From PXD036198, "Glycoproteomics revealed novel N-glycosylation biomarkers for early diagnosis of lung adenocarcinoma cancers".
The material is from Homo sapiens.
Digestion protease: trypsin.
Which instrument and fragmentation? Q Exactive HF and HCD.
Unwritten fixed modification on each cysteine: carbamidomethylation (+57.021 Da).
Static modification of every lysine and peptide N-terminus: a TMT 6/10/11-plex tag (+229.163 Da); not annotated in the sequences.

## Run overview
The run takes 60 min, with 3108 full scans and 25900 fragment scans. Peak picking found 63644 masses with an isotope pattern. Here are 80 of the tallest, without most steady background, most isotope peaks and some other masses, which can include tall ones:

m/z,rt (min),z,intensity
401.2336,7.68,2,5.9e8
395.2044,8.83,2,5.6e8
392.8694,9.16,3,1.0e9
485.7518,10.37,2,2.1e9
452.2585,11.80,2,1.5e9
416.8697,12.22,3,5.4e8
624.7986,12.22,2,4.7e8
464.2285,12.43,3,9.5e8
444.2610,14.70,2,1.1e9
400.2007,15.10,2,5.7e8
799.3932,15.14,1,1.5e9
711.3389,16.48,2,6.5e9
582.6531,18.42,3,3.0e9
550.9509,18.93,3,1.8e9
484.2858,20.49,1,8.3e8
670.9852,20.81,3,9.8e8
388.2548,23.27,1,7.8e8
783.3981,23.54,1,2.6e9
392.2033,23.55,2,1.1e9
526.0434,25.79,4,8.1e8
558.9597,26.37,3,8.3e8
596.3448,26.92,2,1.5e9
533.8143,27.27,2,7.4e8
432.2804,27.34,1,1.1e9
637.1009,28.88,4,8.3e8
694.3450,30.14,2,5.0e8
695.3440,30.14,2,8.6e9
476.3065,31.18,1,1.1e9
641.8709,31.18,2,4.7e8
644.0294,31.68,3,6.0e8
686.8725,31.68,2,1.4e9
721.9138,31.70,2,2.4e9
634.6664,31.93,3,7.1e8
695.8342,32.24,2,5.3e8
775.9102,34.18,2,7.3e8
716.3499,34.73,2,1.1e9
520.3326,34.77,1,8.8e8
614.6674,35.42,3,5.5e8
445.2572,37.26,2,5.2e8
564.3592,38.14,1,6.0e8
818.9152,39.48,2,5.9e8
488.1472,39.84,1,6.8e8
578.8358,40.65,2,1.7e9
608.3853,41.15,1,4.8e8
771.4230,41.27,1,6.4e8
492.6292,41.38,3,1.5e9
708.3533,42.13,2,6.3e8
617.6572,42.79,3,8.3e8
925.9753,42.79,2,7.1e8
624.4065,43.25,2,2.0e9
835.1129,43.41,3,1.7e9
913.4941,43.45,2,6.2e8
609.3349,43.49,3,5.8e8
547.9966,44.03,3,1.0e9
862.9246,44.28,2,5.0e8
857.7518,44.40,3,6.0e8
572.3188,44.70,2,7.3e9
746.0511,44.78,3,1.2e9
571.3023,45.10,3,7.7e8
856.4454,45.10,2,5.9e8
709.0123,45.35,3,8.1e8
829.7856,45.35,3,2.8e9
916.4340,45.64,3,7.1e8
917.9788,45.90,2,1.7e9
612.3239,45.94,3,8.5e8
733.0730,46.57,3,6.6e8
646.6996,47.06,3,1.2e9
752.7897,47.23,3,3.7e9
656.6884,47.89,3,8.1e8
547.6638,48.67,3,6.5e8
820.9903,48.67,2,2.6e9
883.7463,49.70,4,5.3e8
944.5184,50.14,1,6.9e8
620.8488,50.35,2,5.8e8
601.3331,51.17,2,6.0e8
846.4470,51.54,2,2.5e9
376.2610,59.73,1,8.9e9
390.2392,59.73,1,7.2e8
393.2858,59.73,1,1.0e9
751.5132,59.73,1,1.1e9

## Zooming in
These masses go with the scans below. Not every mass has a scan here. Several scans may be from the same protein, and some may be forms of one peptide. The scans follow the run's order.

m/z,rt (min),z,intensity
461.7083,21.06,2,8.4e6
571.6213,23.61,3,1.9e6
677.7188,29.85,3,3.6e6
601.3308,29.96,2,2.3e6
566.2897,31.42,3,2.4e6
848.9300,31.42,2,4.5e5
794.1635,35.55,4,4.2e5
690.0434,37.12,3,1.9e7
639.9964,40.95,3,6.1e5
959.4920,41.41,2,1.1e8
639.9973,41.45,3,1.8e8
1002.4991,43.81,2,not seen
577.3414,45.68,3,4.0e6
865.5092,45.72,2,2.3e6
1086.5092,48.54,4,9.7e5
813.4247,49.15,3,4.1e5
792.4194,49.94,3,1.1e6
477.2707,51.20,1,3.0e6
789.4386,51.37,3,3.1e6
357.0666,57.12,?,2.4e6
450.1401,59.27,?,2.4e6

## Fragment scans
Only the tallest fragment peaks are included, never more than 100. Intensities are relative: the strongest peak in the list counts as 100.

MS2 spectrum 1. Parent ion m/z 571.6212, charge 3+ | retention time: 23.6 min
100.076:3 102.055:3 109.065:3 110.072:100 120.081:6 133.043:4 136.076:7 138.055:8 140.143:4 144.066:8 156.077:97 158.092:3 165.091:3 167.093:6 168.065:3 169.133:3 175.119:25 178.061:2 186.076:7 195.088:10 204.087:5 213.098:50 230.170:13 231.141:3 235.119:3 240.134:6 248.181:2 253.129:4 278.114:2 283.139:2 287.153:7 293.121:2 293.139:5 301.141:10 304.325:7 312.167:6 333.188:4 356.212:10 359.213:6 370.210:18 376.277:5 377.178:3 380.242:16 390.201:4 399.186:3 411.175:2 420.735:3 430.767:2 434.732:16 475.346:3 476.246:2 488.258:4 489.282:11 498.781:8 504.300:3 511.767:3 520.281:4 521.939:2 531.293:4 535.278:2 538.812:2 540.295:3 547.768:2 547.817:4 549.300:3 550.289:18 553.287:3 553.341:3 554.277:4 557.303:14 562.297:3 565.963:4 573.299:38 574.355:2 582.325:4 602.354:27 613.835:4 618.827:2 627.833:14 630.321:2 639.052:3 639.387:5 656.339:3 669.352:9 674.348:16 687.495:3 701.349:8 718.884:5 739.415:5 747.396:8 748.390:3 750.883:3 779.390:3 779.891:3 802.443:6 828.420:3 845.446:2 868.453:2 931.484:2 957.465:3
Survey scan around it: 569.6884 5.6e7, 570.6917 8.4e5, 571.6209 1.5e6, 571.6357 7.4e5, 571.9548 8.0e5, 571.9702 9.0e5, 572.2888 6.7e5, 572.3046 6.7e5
Peak assignments:
110.072	H immonium
120.081	F immonium
133.043	C(cam) immonium
156.077	y1
195.088	y2-H2O
213.098	y2
230.170	intact tag
312.167	y3
380.242	b3++
430.767	b4++
504.300	b5++
538.812	b6-H2O++
547.817	b6++
550.289	precursor-CH4SO+++
618.827	b7-H2O++
627.833	b7++
701.349	b8++
750.883	b9++
779.390	b10++
779.891	b10++ isotope
Best candidate: KGDTFSCM(ox)VGH
Conf.: 0.99

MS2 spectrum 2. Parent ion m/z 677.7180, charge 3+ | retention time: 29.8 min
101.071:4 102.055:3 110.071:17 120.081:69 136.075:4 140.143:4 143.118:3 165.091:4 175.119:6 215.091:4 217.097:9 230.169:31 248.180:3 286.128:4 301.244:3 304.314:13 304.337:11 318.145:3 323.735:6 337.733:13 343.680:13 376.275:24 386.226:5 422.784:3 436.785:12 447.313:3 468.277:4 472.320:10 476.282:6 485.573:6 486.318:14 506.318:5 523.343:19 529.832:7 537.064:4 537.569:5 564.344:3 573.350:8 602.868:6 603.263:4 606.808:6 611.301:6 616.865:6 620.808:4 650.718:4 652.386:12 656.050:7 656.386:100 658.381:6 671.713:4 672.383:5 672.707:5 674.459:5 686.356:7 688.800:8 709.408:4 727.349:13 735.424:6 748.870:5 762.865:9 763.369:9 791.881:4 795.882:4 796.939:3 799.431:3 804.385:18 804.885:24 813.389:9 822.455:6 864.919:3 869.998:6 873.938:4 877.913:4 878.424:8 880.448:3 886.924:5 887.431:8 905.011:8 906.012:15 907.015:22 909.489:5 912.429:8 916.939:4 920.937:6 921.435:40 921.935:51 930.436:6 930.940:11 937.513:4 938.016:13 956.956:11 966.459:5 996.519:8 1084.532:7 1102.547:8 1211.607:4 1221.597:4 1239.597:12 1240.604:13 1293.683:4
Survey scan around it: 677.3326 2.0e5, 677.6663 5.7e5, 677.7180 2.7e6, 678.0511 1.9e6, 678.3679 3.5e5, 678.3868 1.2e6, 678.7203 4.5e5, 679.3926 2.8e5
Peak assignments:
102.055	E immonium
120.081	F immonium
230.169	intact tag
337.733	b2++
376.275	y1
436.785	b4++
486.318	b5++
506.318	y2-NH3
523.343	y2
529.832	b6++
564.344	b7-H2O++
573.350	b7++
616.865	b8++
652.386	y3
656.386	precursor-CH4SO+++
671.713	precursor-H2O+++
674.459	b2
735.424	y4-CH4SO
822.455	y5-CH4SO
909.489	y6-CH4SO
996.519	y7-CH4SO
1293.683	y10-CH4SO
Best candidate: SKPTVSSSM(ox)EFK
Conf.: 0.99

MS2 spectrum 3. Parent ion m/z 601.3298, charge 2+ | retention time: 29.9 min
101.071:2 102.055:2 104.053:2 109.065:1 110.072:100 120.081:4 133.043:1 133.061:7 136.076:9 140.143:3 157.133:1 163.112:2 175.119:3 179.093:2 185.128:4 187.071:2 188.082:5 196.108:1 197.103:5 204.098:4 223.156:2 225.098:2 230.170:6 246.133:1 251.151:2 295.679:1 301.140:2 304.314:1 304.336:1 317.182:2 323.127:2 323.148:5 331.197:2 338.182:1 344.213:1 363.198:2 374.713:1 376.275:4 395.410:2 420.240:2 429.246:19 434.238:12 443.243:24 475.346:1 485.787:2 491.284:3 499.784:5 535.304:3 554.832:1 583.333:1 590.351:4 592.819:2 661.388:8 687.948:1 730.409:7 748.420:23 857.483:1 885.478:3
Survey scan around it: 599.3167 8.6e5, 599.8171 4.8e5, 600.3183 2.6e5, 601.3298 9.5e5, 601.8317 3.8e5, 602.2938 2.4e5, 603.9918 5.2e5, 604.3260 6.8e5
Peak assignments:
110.072	H immonium
120.081	F immonium
133.061	y1
157.133	int IA-CO
185.128	int IA
187.071	y2-NH3
197.103	int SH-CO
204.098	y2
223.156	int HI-CO
225.098	int SH
230.170	intact tag
251.151	int HI
317.182	y3
338.182	int SHI
344.213	b1
434.238	b6-H2O++
443.243	b6++
491.284	b2
499.784	b7++
535.304	b8++
590.351	b3
592.819	precursor-NH3++
661.388	b4
730.409	b5-H2O
748.420	b5
857.483	a6
885.478	b6
Best candidate: NFVASHIAN
Conf.: 0.99

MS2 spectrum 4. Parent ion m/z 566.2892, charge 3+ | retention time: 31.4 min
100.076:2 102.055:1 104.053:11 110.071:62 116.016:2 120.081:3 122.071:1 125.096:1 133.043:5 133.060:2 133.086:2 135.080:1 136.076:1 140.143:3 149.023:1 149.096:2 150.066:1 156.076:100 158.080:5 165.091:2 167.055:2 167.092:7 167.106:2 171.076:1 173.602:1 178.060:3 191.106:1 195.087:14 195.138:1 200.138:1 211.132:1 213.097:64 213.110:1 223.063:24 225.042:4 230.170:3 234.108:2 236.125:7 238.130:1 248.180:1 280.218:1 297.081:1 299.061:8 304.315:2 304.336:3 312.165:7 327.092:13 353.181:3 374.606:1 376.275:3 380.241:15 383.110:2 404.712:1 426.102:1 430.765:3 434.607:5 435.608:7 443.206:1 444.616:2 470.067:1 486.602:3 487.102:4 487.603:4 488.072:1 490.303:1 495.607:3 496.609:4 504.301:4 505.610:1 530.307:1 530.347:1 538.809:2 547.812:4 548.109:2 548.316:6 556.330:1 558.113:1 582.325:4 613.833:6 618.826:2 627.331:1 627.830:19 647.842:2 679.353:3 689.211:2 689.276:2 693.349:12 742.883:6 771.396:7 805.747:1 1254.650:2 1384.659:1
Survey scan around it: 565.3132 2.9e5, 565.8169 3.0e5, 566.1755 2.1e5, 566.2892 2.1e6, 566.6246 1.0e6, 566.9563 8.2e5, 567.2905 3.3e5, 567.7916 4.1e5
Against scan 1, the neutral mass is about 16.00 Da lighter. Recurring here: scan 1's b3++, b4++, b5++, b6++, b7++, y1, y2 and y3. Moved by the same mass, divided by the ion's charge: that scan's b8++ to 693.349, b9++ to 742.883, b10++ to 771.396.
Peak assignments:
104.053	M immonium
110.071	H immonium
120.081	F immonium
133.043	C(cam) immonium
156.076	y1
195.087	y2-H2O
213.097	y2
230.170	intact tag
312.165	y3
380.241	b3++
430.765	b4++
443.206	y4
504.301	b5++
538.809	b6-H2O++
547.812	b6++
548.316	b6++ isotope
618.826	b7-H2O++
627.830	b7++
693.349	b8++
742.883	b9++
771.396	b10++
1254.650	b7
Best candidate: KGDTFSCMVGH
Conf.: 0.99

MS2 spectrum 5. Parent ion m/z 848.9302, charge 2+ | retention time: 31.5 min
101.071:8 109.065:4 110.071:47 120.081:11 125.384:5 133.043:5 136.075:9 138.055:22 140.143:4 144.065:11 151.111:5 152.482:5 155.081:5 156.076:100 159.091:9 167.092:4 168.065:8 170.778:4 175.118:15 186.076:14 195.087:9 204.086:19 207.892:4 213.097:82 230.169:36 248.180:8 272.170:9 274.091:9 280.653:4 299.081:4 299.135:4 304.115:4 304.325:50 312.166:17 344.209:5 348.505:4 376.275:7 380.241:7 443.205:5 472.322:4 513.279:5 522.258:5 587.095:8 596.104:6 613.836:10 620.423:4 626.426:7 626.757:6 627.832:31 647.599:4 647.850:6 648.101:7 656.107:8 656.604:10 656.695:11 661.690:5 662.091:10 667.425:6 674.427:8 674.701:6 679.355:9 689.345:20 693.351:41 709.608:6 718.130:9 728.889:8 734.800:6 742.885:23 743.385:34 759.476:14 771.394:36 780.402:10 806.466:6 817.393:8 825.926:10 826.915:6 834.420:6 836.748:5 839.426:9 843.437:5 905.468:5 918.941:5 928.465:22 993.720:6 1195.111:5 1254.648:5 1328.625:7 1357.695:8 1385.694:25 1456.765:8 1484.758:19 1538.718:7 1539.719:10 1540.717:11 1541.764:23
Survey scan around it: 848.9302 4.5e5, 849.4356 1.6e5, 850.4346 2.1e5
The same neutral mass as scan 4, in a different charge state and at about the same time. Recurring here: scan 4's b7++, b8++, b9++, b10++, y1, y2, y3 and y4.
Peak assignments:
110.071	H immonium
120.081	F immonium
133.043	C(cam) immonium
156.076	y1
195.087	y2-H2O
213.097	y2
230.169	intact tag
312.166	y3
443.205	y4
627.832	b7++
693.351	b8++
742.885	b9++
743.385	b9++ isotope
759.476	b3
771.394	b10++
1254.648	b7
1357.695	a8
1385.694	b8
1456.765	a9
1484.758	b9
1541.764	b10
Best candidate: KGDTFSCMVGH
Conf.: 0.98

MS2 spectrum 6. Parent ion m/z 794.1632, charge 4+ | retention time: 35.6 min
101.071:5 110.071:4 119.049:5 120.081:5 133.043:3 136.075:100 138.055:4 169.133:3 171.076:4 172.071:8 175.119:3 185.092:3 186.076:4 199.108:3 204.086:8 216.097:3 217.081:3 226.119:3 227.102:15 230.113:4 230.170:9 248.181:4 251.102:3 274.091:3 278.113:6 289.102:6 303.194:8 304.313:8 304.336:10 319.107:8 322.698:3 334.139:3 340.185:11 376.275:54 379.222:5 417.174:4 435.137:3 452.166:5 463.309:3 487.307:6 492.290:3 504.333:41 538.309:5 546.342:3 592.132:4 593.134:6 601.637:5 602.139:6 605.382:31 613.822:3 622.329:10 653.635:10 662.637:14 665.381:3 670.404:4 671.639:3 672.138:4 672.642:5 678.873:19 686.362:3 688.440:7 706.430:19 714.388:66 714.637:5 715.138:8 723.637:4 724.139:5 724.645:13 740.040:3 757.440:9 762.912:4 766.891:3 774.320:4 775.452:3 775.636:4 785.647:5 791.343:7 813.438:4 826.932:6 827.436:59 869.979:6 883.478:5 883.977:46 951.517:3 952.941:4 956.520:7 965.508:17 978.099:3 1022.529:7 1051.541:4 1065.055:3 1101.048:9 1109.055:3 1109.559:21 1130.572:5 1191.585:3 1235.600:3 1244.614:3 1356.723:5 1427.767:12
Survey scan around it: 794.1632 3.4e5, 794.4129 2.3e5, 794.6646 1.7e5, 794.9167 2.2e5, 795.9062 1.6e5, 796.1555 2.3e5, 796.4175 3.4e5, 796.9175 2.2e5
Peak assignments:
101.071	Q immonium
110.071	H immonium
133.043	C(cam) immonium
136.075	Y immonium
172.071	int NG
199.108	int PE-CO
227.102	int PE
230.113	int TQ
230.170	intact tag
251.102	int YS
278.113	int YN
303.194	y3++
340.185	int PEL
376.275	y1
487.307	y2-NH3
504.333	y2
605.382	y3
622.329	b6++
678.873	b7++
706.430	y4
714.388	b8++
762.912	b9++
775.452	y5-H2O
827.436	b10++
883.977	b11++
956.520	y6
965.508	b12++
1022.529	b13++
1356.723	b7
1427.767	b8
Best candidate: KEHETCLAPELYNGNYSTTQK as its M+3 isotope
Conf.: 0.50
Alternative assignments: KEHETCLAPELYN(deam)GNYSTTQK as its M+2 isotope (0.25); KEHETCLAPELYNGN(deam)YSTTQK as its M+2 isotope (0.20)
Deamidation and a 13C precursor both add about 1 Da.

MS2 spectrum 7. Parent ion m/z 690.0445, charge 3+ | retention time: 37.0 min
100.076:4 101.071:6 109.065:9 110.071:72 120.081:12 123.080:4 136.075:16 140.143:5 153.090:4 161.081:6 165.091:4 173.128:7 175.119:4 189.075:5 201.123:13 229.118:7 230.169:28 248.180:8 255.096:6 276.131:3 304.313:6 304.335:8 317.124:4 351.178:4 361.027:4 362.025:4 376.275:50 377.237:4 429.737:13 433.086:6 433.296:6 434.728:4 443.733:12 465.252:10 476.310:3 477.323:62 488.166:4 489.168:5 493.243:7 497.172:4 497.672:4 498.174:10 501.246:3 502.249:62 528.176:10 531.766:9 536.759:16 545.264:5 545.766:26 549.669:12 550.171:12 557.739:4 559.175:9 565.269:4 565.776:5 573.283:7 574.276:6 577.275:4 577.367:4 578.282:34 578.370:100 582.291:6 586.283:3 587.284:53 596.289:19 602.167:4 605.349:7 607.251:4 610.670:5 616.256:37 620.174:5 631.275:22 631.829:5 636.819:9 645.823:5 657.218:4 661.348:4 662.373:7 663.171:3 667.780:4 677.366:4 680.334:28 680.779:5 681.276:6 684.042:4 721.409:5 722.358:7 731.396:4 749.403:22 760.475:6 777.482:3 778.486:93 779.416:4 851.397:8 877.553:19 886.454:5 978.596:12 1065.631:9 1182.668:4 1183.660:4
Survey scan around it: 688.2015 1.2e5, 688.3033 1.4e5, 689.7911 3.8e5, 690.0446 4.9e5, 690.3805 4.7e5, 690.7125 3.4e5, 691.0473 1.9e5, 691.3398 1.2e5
Peak assignments:
110.071	H immonium
120.081	F immonium
173.128	int TV-CO
201.123	int TV
229.118	int VE
230.169	intact tag
376.275	y1
377.237	b1
434.728	b6-H2O++
443.733	b6++
476.310	b2
477.323	y2
501.246	b7++
578.370	y3
586.283	b9-H2O++
605.349	b3
662.373	b4
721.409	a5
731.396	y12++
749.403	b5
760.475	y5-H2O
778.486	y5
877.553	y6
886.454	b6
978.596	y7
1065.631	y8
Best candidate: FVEGSHN(deam)STVSLTTK as its M+2 isotope
Conf.: 0.70
Alternative assignments: FVEGSHNSTVSLTTK as its M+3 isotope (0.20)
Deamidation and a 13C precursor both add about 1 Da.

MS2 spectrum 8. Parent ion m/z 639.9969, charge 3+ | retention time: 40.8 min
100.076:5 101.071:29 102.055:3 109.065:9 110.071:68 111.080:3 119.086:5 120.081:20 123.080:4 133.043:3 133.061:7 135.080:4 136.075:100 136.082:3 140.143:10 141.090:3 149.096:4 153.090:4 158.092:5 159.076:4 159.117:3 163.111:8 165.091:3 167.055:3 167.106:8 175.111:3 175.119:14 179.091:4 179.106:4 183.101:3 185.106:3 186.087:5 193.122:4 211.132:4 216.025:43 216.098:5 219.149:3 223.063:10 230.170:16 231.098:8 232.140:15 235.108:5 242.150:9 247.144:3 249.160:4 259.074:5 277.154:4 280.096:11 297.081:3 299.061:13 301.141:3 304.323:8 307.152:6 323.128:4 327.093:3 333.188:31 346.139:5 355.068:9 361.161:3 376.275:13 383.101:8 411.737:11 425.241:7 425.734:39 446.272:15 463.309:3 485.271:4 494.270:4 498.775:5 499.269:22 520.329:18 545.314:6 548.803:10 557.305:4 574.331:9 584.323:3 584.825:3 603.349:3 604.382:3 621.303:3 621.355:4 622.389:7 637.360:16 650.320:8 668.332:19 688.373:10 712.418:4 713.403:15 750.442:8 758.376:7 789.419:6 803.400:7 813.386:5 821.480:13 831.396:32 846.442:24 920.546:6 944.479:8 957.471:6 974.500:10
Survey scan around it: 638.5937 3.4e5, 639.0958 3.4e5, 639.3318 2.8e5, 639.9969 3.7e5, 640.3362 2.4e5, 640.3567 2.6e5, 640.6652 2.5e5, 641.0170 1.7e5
Peak assignments:
101.071	Q immonium
120.081	F immonium
136.075	Y immonium
158.092	y1-NH3
175.119	y1
230.170	intact tag
232.140	y2
333.188	y3
446.272	y4
557.305	y5-NH3
574.331	y5
688.373	y6
789.419	y7
846.442	y8
957.471	y9-NH3
974.500	y9
Best candidate: FN(deam)SSYLQGTNQITGR as its M+2 isotope
Conf.: 0.60
Alternative assignments: FNSSYLQGTNQITGR as its M+3 isotope (0.30)
Deamidation and a 13C precursor both add about 1 Da.

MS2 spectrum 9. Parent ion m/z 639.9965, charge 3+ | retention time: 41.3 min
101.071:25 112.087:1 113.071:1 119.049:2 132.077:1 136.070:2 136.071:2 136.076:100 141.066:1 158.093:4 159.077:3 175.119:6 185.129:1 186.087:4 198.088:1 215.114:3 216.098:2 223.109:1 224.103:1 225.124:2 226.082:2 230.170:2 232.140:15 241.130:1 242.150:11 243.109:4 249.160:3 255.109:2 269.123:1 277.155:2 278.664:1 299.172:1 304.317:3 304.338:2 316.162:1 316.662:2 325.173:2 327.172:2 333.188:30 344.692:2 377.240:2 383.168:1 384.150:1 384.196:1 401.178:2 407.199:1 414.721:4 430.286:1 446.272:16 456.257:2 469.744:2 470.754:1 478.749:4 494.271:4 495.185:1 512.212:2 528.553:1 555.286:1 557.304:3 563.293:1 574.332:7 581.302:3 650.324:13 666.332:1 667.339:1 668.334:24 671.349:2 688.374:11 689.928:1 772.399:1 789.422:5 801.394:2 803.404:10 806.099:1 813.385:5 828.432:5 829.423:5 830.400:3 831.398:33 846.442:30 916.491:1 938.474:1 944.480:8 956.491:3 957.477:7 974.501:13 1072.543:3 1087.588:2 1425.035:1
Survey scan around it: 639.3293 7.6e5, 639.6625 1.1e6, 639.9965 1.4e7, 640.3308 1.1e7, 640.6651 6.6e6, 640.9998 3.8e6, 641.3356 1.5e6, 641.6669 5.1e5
Peak assignments:
101.071	Q immonium
112.087	R-NH3 immonium
136.076	Y immonium
141.066	int GT-H2O
158.093	y1-NH3
159.077	int GT
175.119	y1
186.087	int QG
198.088	int TN-H2O
215.114	y2-NH3
216.098	int TN
230.170	intact tag
232.140	y2
242.150	int LQ
243.109	int NQ
249.160	int YL-CO
277.155	int YL
278.664	y5-H2O++
299.172	int LQG
316.162	y3-NH3
333.188	y3
344.692	y6++
377.240	b1
401.178	int QGTN
414.721	y8-H2O++
446.272	y4
478.749	y9-H2O++
557.304	y5-NH3
574.332	y5
666.332	b4
667.339	b4 isotope
671.349	y6-NH3
688.374	y6
772.399	y7-NH3
789.422	y7
828.432	y8-H2O
829.423	y8-NH3
846.442	y8
956.491	y9-H2O
957.477	y9-NH3
974.501	y9
1087.588	y10
Best candidate: FN(deam)SSYLQGTNQITGR as its M+2 isotope
Conf.: 0.85

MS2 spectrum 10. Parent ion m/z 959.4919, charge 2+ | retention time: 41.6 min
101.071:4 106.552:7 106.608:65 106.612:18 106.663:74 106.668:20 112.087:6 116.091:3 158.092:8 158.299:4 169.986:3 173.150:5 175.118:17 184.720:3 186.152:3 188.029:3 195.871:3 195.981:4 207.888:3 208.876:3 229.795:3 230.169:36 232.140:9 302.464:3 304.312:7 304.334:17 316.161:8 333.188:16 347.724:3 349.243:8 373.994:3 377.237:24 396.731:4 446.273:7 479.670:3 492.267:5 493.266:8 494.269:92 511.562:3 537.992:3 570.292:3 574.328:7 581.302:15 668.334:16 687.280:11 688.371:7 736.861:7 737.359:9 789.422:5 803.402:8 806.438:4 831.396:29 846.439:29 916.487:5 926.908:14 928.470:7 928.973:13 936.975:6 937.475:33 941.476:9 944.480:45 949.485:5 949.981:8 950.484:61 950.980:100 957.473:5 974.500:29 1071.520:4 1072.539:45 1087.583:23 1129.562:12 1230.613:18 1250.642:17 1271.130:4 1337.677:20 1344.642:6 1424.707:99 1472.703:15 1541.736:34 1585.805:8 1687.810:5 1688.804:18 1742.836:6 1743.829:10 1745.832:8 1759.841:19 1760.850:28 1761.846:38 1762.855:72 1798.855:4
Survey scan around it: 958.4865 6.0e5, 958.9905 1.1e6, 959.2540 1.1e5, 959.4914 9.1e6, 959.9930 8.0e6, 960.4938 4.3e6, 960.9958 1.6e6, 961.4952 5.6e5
Peak assignments:
101.071	Q immonium
112.087	R-NH3 immonium
158.092	y1-NH3
175.118	y1
230.169	intact tag
232.140	y2
316.161	y3-NH3
333.188	y3
349.243	a1
377.237	b1
446.273	y4
492.267	b2
574.328	y5
688.371	y6
789.422	y7
846.439	y8
949.485	precursor-H2O++
949.981	precursor-NH3++
950.484	precursor-NH3++ isotope
950.980	precursor-NH3++ 2nd isotope
957.473	y9-NH3
974.500	y9
1087.583	y10
1250.642	y11
1337.677	y12
1424.707	y13
Best candidate: FN(deam)SSYLQGTNQITGR as its M+2 isotope
Conf.: 0.75
Alternative assignments: FNSSYLQGTNQITGR as its M+3 isotope (0.15)
Deamidation and a 13C precursor both add about 1 Da.

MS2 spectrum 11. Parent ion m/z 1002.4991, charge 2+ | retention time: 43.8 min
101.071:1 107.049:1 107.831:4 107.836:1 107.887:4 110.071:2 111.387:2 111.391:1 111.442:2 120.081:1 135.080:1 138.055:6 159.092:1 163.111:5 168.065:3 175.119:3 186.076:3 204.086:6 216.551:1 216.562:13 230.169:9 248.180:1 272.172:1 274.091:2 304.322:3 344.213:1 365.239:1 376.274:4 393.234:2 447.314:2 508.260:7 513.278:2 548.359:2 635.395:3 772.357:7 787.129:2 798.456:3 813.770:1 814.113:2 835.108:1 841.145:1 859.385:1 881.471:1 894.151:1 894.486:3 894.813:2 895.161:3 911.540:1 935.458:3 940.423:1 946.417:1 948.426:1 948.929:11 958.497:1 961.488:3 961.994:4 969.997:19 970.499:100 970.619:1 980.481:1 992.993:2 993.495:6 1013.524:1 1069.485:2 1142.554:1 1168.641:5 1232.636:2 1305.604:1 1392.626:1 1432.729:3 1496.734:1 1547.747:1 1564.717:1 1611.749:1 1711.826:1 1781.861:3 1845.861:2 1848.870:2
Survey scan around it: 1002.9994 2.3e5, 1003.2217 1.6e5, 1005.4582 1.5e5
Peak assignments:
120.081	F immonium
230.169	intact tag
365.239	a1
376.274	y1
393.234	b1
447.314	y2
508.260	b2
548.359	y3
635.395	y4
798.456	y5
911.540	y6
992.993	precursor-NH3++
993.495	precursor-NH3++ isotope
1168.641	y9-CH4SO
1232.636	y9
Best candidate: YDFN(deam)SSM(ox)LYSTAK as its M+2 isotope
Conf.: 0.50
Alternative assignments: YDFNSSM(ox)LYSTAK as its M+3 isotope (0.40)
Deamidation and a 13C precursor both add about 1 Da.

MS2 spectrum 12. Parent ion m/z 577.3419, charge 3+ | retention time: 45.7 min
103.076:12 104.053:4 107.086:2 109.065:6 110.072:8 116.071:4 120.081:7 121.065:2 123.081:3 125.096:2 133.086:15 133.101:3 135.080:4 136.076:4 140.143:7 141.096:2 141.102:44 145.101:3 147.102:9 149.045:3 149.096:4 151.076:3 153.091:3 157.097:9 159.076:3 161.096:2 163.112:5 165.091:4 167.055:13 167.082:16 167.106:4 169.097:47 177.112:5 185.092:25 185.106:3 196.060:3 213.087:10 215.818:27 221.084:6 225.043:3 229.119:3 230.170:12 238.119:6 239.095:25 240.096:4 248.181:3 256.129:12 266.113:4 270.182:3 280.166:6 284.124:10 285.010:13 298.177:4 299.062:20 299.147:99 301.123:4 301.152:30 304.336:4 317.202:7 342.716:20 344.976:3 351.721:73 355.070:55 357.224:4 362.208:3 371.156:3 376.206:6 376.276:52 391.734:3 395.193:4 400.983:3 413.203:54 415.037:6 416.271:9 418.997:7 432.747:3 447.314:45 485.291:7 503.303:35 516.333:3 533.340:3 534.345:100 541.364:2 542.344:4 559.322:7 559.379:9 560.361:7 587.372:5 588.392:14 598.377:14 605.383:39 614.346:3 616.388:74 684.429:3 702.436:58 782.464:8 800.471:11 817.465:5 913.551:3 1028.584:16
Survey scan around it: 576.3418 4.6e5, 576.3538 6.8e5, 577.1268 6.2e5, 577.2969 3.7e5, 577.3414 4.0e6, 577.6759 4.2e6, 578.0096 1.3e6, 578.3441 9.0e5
Peak assignments:
141.102	int PA-CO
157.097	int PS-CO
159.076	int AS
167.082	int PS-H2O
169.097	int PA
185.092	int PS
213.087	int DP
229.119	int LD
230.170	intact tag
238.119	int PAS-H2O
256.129	int PAS
280.166	int SLP-H2O
284.124	int DPA
298.177	int SLP
317.202	b1
342.716	y5-H2O++
351.721	y5++
371.156	int DPAS
376.276	y1
413.203	int PSLD
416.271	b2
447.314	y2
485.291	b3-H2O
503.303	b3
516.333	y3-H2O
534.345	y3
587.372	y4-H2O
588.392	a4
598.377	b4-H2O
605.383	y4
616.388	b4
684.429	y5-H2O
702.436	y5
782.464	b6-H2O
800.471	b6
817.465	y6
913.551	b7
1028.584	b8
Best candidate: SVSLPSLDPASAK
Conf.: 0.99

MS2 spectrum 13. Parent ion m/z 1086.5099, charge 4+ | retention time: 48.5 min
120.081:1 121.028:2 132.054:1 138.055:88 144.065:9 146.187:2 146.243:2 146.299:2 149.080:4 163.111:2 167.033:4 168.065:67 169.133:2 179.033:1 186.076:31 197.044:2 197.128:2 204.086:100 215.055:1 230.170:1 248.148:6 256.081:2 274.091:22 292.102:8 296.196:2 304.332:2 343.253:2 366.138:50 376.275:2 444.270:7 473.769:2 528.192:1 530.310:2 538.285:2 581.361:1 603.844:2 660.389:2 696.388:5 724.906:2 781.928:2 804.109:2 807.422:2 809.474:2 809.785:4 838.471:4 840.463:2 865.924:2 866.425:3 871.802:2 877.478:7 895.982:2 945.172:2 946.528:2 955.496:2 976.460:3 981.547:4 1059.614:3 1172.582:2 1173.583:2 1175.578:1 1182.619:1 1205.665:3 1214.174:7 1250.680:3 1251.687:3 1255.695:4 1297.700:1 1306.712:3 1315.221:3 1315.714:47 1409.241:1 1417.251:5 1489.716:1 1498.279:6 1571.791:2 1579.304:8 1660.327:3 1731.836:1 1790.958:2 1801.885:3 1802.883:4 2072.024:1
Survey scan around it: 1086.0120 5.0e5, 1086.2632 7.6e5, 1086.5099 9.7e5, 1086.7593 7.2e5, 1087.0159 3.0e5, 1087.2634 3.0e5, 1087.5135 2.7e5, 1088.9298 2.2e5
Peak assignments:
120.081	F immonium
138.055	HexNAc fragment
144.065	HexNAc fragment
168.065	HexNAc-2H2O
186.076	HexNAc-H2O
204.086	HexNAc
230.170	intact tag
274.091	NeuAc-H2O
292.102	NeuAc
366.138	HexHexNAc
376.275	y1
473.769	b6++
528.192	Hex2HexNAc
530.310	b7++
581.361	b3
603.844	b8++
660.389	b9++
696.388	b4
724.906	b10++
781.928	b11++
809.474	b5
809.785	Y0+++
838.471	b12++
877.478	Y1+++
895.982	b13++
945.172	Y2+++
946.528	b6
1059.614	b7
1214.174	Y0++
1315.714	Y1++
1417.251	Y2++
1498.279	Y3++
1579.304	Y4++
1660.327	Y5++
1790.958	b13
Best candidate: TIHDLHLFIENIDFN(HexNAc4Hex5NeuAc1)K as its M+2 isotope
Conf.: 0.90

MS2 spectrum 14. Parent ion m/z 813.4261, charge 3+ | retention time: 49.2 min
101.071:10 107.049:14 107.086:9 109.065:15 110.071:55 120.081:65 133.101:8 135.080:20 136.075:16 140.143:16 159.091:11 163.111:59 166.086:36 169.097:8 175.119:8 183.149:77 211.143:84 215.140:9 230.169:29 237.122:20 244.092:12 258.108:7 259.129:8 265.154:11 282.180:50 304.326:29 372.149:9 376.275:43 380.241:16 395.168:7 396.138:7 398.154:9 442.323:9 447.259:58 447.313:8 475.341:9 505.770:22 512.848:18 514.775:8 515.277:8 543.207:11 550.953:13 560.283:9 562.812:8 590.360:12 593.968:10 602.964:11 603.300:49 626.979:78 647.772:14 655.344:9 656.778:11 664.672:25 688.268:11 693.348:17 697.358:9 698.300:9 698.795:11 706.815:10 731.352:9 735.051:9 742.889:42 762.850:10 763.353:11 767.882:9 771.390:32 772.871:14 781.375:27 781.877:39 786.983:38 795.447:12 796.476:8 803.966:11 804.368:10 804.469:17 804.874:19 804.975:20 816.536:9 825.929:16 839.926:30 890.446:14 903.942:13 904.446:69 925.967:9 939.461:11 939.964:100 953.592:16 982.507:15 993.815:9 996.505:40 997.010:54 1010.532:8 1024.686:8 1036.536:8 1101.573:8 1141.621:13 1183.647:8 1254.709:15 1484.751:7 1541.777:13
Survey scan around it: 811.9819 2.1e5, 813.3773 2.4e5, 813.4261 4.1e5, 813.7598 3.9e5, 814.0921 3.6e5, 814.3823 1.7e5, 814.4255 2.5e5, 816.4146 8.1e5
Against scan 5, the neutral mass is about 741.41 Da heavier. Shared peaks include that scan's b8++, b9, b9++, b10 and b10++.
Peak assignments:
110.071	H immonium
120.081	F immonium
166.086	y1
230.169	intact tag
237.122	y2
282.180	int ALP
380.241	b3++
395.168	int GHEA
447.259	y4
693.348	b8++
742.889	b9++
771.390	b10++
839.926	b11++
904.446	b12++
939.964	b13++
996.505	b14++
997.010	b14++ isotope
1101.573	b16++
1484.751	b9
1541.777	b10
Best candidate: KGDTFSCMVGHEALPLAF
Conf.: 0.99

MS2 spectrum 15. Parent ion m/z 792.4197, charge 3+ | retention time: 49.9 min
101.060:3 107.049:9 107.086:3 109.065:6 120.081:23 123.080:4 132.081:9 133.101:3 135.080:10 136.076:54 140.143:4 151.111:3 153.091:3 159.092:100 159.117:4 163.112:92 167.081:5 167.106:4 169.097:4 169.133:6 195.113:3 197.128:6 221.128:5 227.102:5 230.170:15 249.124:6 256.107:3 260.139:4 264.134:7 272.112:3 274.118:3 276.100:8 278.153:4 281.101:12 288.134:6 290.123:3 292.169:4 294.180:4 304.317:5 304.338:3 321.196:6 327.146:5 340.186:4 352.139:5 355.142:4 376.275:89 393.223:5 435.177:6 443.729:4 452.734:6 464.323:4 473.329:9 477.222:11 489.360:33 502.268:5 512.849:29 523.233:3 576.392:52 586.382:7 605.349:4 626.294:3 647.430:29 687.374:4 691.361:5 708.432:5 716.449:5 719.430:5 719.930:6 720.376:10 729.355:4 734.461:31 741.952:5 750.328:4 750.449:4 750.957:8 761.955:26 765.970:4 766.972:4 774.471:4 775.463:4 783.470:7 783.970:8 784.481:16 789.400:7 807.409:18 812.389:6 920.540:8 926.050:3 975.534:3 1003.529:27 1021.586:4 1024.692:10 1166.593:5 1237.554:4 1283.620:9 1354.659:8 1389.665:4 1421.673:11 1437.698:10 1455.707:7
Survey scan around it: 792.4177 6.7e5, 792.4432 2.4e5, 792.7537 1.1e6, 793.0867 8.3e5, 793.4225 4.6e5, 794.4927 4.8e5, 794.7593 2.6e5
Peak assignments:
120.081	F immonium
136.076	Y immonium
159.092	W immonium
169.133	int PV-CO
197.128	int PV
230.170	intact tag
256.107	int WS-H2O
260.139	int TW-CO
274.118	int WS
288.134	int TW
376.275	y1
489.360	y2
576.392	y3
605.349	b3
647.430	y4
716.449	y5-H2O
720.376	b4
734.461	y5
789.400	b5-H2O
807.409	b5
920.540	y6
975.534	a7
1003.529	b7
1021.586	y7
1166.593	b8
Best candidate: FEVDSPVYNATWSASLK as its M+3 isotope
Conf.: 0.60
Alternative assignments: FEVDSPVYN(deam)ATWSASLK as its M+2 isotope (0.40)
Deamidation and a 13C precursor both add about 1 Da.

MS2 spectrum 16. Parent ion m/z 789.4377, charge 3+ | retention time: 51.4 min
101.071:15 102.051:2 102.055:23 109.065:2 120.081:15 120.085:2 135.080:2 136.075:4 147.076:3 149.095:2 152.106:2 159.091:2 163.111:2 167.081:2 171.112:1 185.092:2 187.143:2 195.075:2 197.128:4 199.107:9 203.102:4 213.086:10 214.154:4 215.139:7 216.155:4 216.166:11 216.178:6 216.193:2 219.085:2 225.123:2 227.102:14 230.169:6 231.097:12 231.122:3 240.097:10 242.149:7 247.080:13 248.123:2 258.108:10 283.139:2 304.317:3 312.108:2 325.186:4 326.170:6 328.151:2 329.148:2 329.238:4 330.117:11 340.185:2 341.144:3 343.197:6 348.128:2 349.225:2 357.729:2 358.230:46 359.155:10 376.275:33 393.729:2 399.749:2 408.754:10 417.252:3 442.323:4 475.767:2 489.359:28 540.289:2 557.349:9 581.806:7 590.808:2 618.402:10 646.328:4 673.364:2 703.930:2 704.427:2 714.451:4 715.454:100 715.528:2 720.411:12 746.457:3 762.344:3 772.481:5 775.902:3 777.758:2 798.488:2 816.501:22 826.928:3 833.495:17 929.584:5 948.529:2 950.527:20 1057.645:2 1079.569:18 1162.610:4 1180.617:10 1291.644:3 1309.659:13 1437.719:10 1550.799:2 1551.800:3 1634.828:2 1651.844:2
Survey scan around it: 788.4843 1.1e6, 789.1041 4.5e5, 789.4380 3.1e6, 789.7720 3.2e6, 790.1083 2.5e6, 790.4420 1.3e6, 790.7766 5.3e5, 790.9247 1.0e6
Peak assignments:
101.071	Q immonium
102.055	E immonium
230.169	intact tag
325.186	int QLT-H2O
328.151	int TPE
329.238	b1
340.185	int PEL
343.197	int QLT
349.225	y4-H2O++
358.230	y4++
376.275	y1
399.749	y5-H2O++
408.754	y5++
442.323	b2
489.359	y2
618.402	y3
715.454	y4
798.488	y5-H2O
816.501	y5
929.584	y6
1057.645	y7
Best candidate: VIGNM(ox)GQTMEQLTPELK as its M+3 isotope
Conf.: 0.60
Alternative assignments: VIGNMGQTM(ox)EQLTPELK as its M+3 isotope (0.35)
Same sequence; the site is what is uncertain.

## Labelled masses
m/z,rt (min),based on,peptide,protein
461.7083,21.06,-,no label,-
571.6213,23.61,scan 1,KGDTFSCM(ox)VGH,IGHA1
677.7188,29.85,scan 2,SKPTVSSSM(ox)EFK,APOB
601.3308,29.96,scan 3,NFVASHIAN,APOB
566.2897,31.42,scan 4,KGDTFSCMVGH,IGHA1
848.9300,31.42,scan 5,KGDTFSCMVGH,IGHA1
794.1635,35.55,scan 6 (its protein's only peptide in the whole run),KEHETCLAPELYNGNYSTTQK as its M+3 isotope (uncertain),F13B (rests on one peptide)
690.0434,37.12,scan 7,FVEGSHN(deam)STVSLTTK as its M+2 isotope (uncertain),APOB
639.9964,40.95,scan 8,FN(deam)SSYLQGTNQITGR as its M+2 isotope (uncertain),APOB
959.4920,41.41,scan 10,FN(deam)SSYLQGTNQITGR as its M+2 isotope (uncertain),APOB
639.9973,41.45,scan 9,FN(deam)SSYLQGTNQITGR as its M+2 isotope,APOB
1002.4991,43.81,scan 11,YDFN(deam)SSM(ox)LYSTAK as its M+2 isotope (uncertain),APOB
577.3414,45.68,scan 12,SVSLPSLDPASAK,APOB
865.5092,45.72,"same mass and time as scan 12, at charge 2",SVSLPSLDPASAK,APOB
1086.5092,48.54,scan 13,TIHDLHLFIENIDFN(HexNAc4Hex5NeuAc1)K as its M+2 isotope,APOB
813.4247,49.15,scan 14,KGDTFSCMVGHEALPLAF,IGHA1
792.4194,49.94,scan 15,FEVDSPVYNATWSASLK as its M+3 isotope (uncertain),APOB
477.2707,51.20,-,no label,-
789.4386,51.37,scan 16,VIGNM(ox)GQTMEQLTPELK as its M+3 isotope (site uncertain),APOB
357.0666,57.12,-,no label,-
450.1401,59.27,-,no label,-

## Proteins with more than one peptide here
- Scans 1, 4, 5 and 14: 2 peptides of Immunoglobulin heavy constant alpha 1 (IGHA1, P01876). These scans cover residues 307-324 of its 398 residues.
- Scans 2, 3, 7, 8, 9, 10, 11, 12, 13, 15 and 16: 9 peptides of Apolipoprotein B-100 (APOB, P04114). These scans cover residues 491-507, 591-599, 642-654, 1522-1536, 2225-2240, 3405-3419, 3450-3474 and 3887-3903 of its 4563 residues.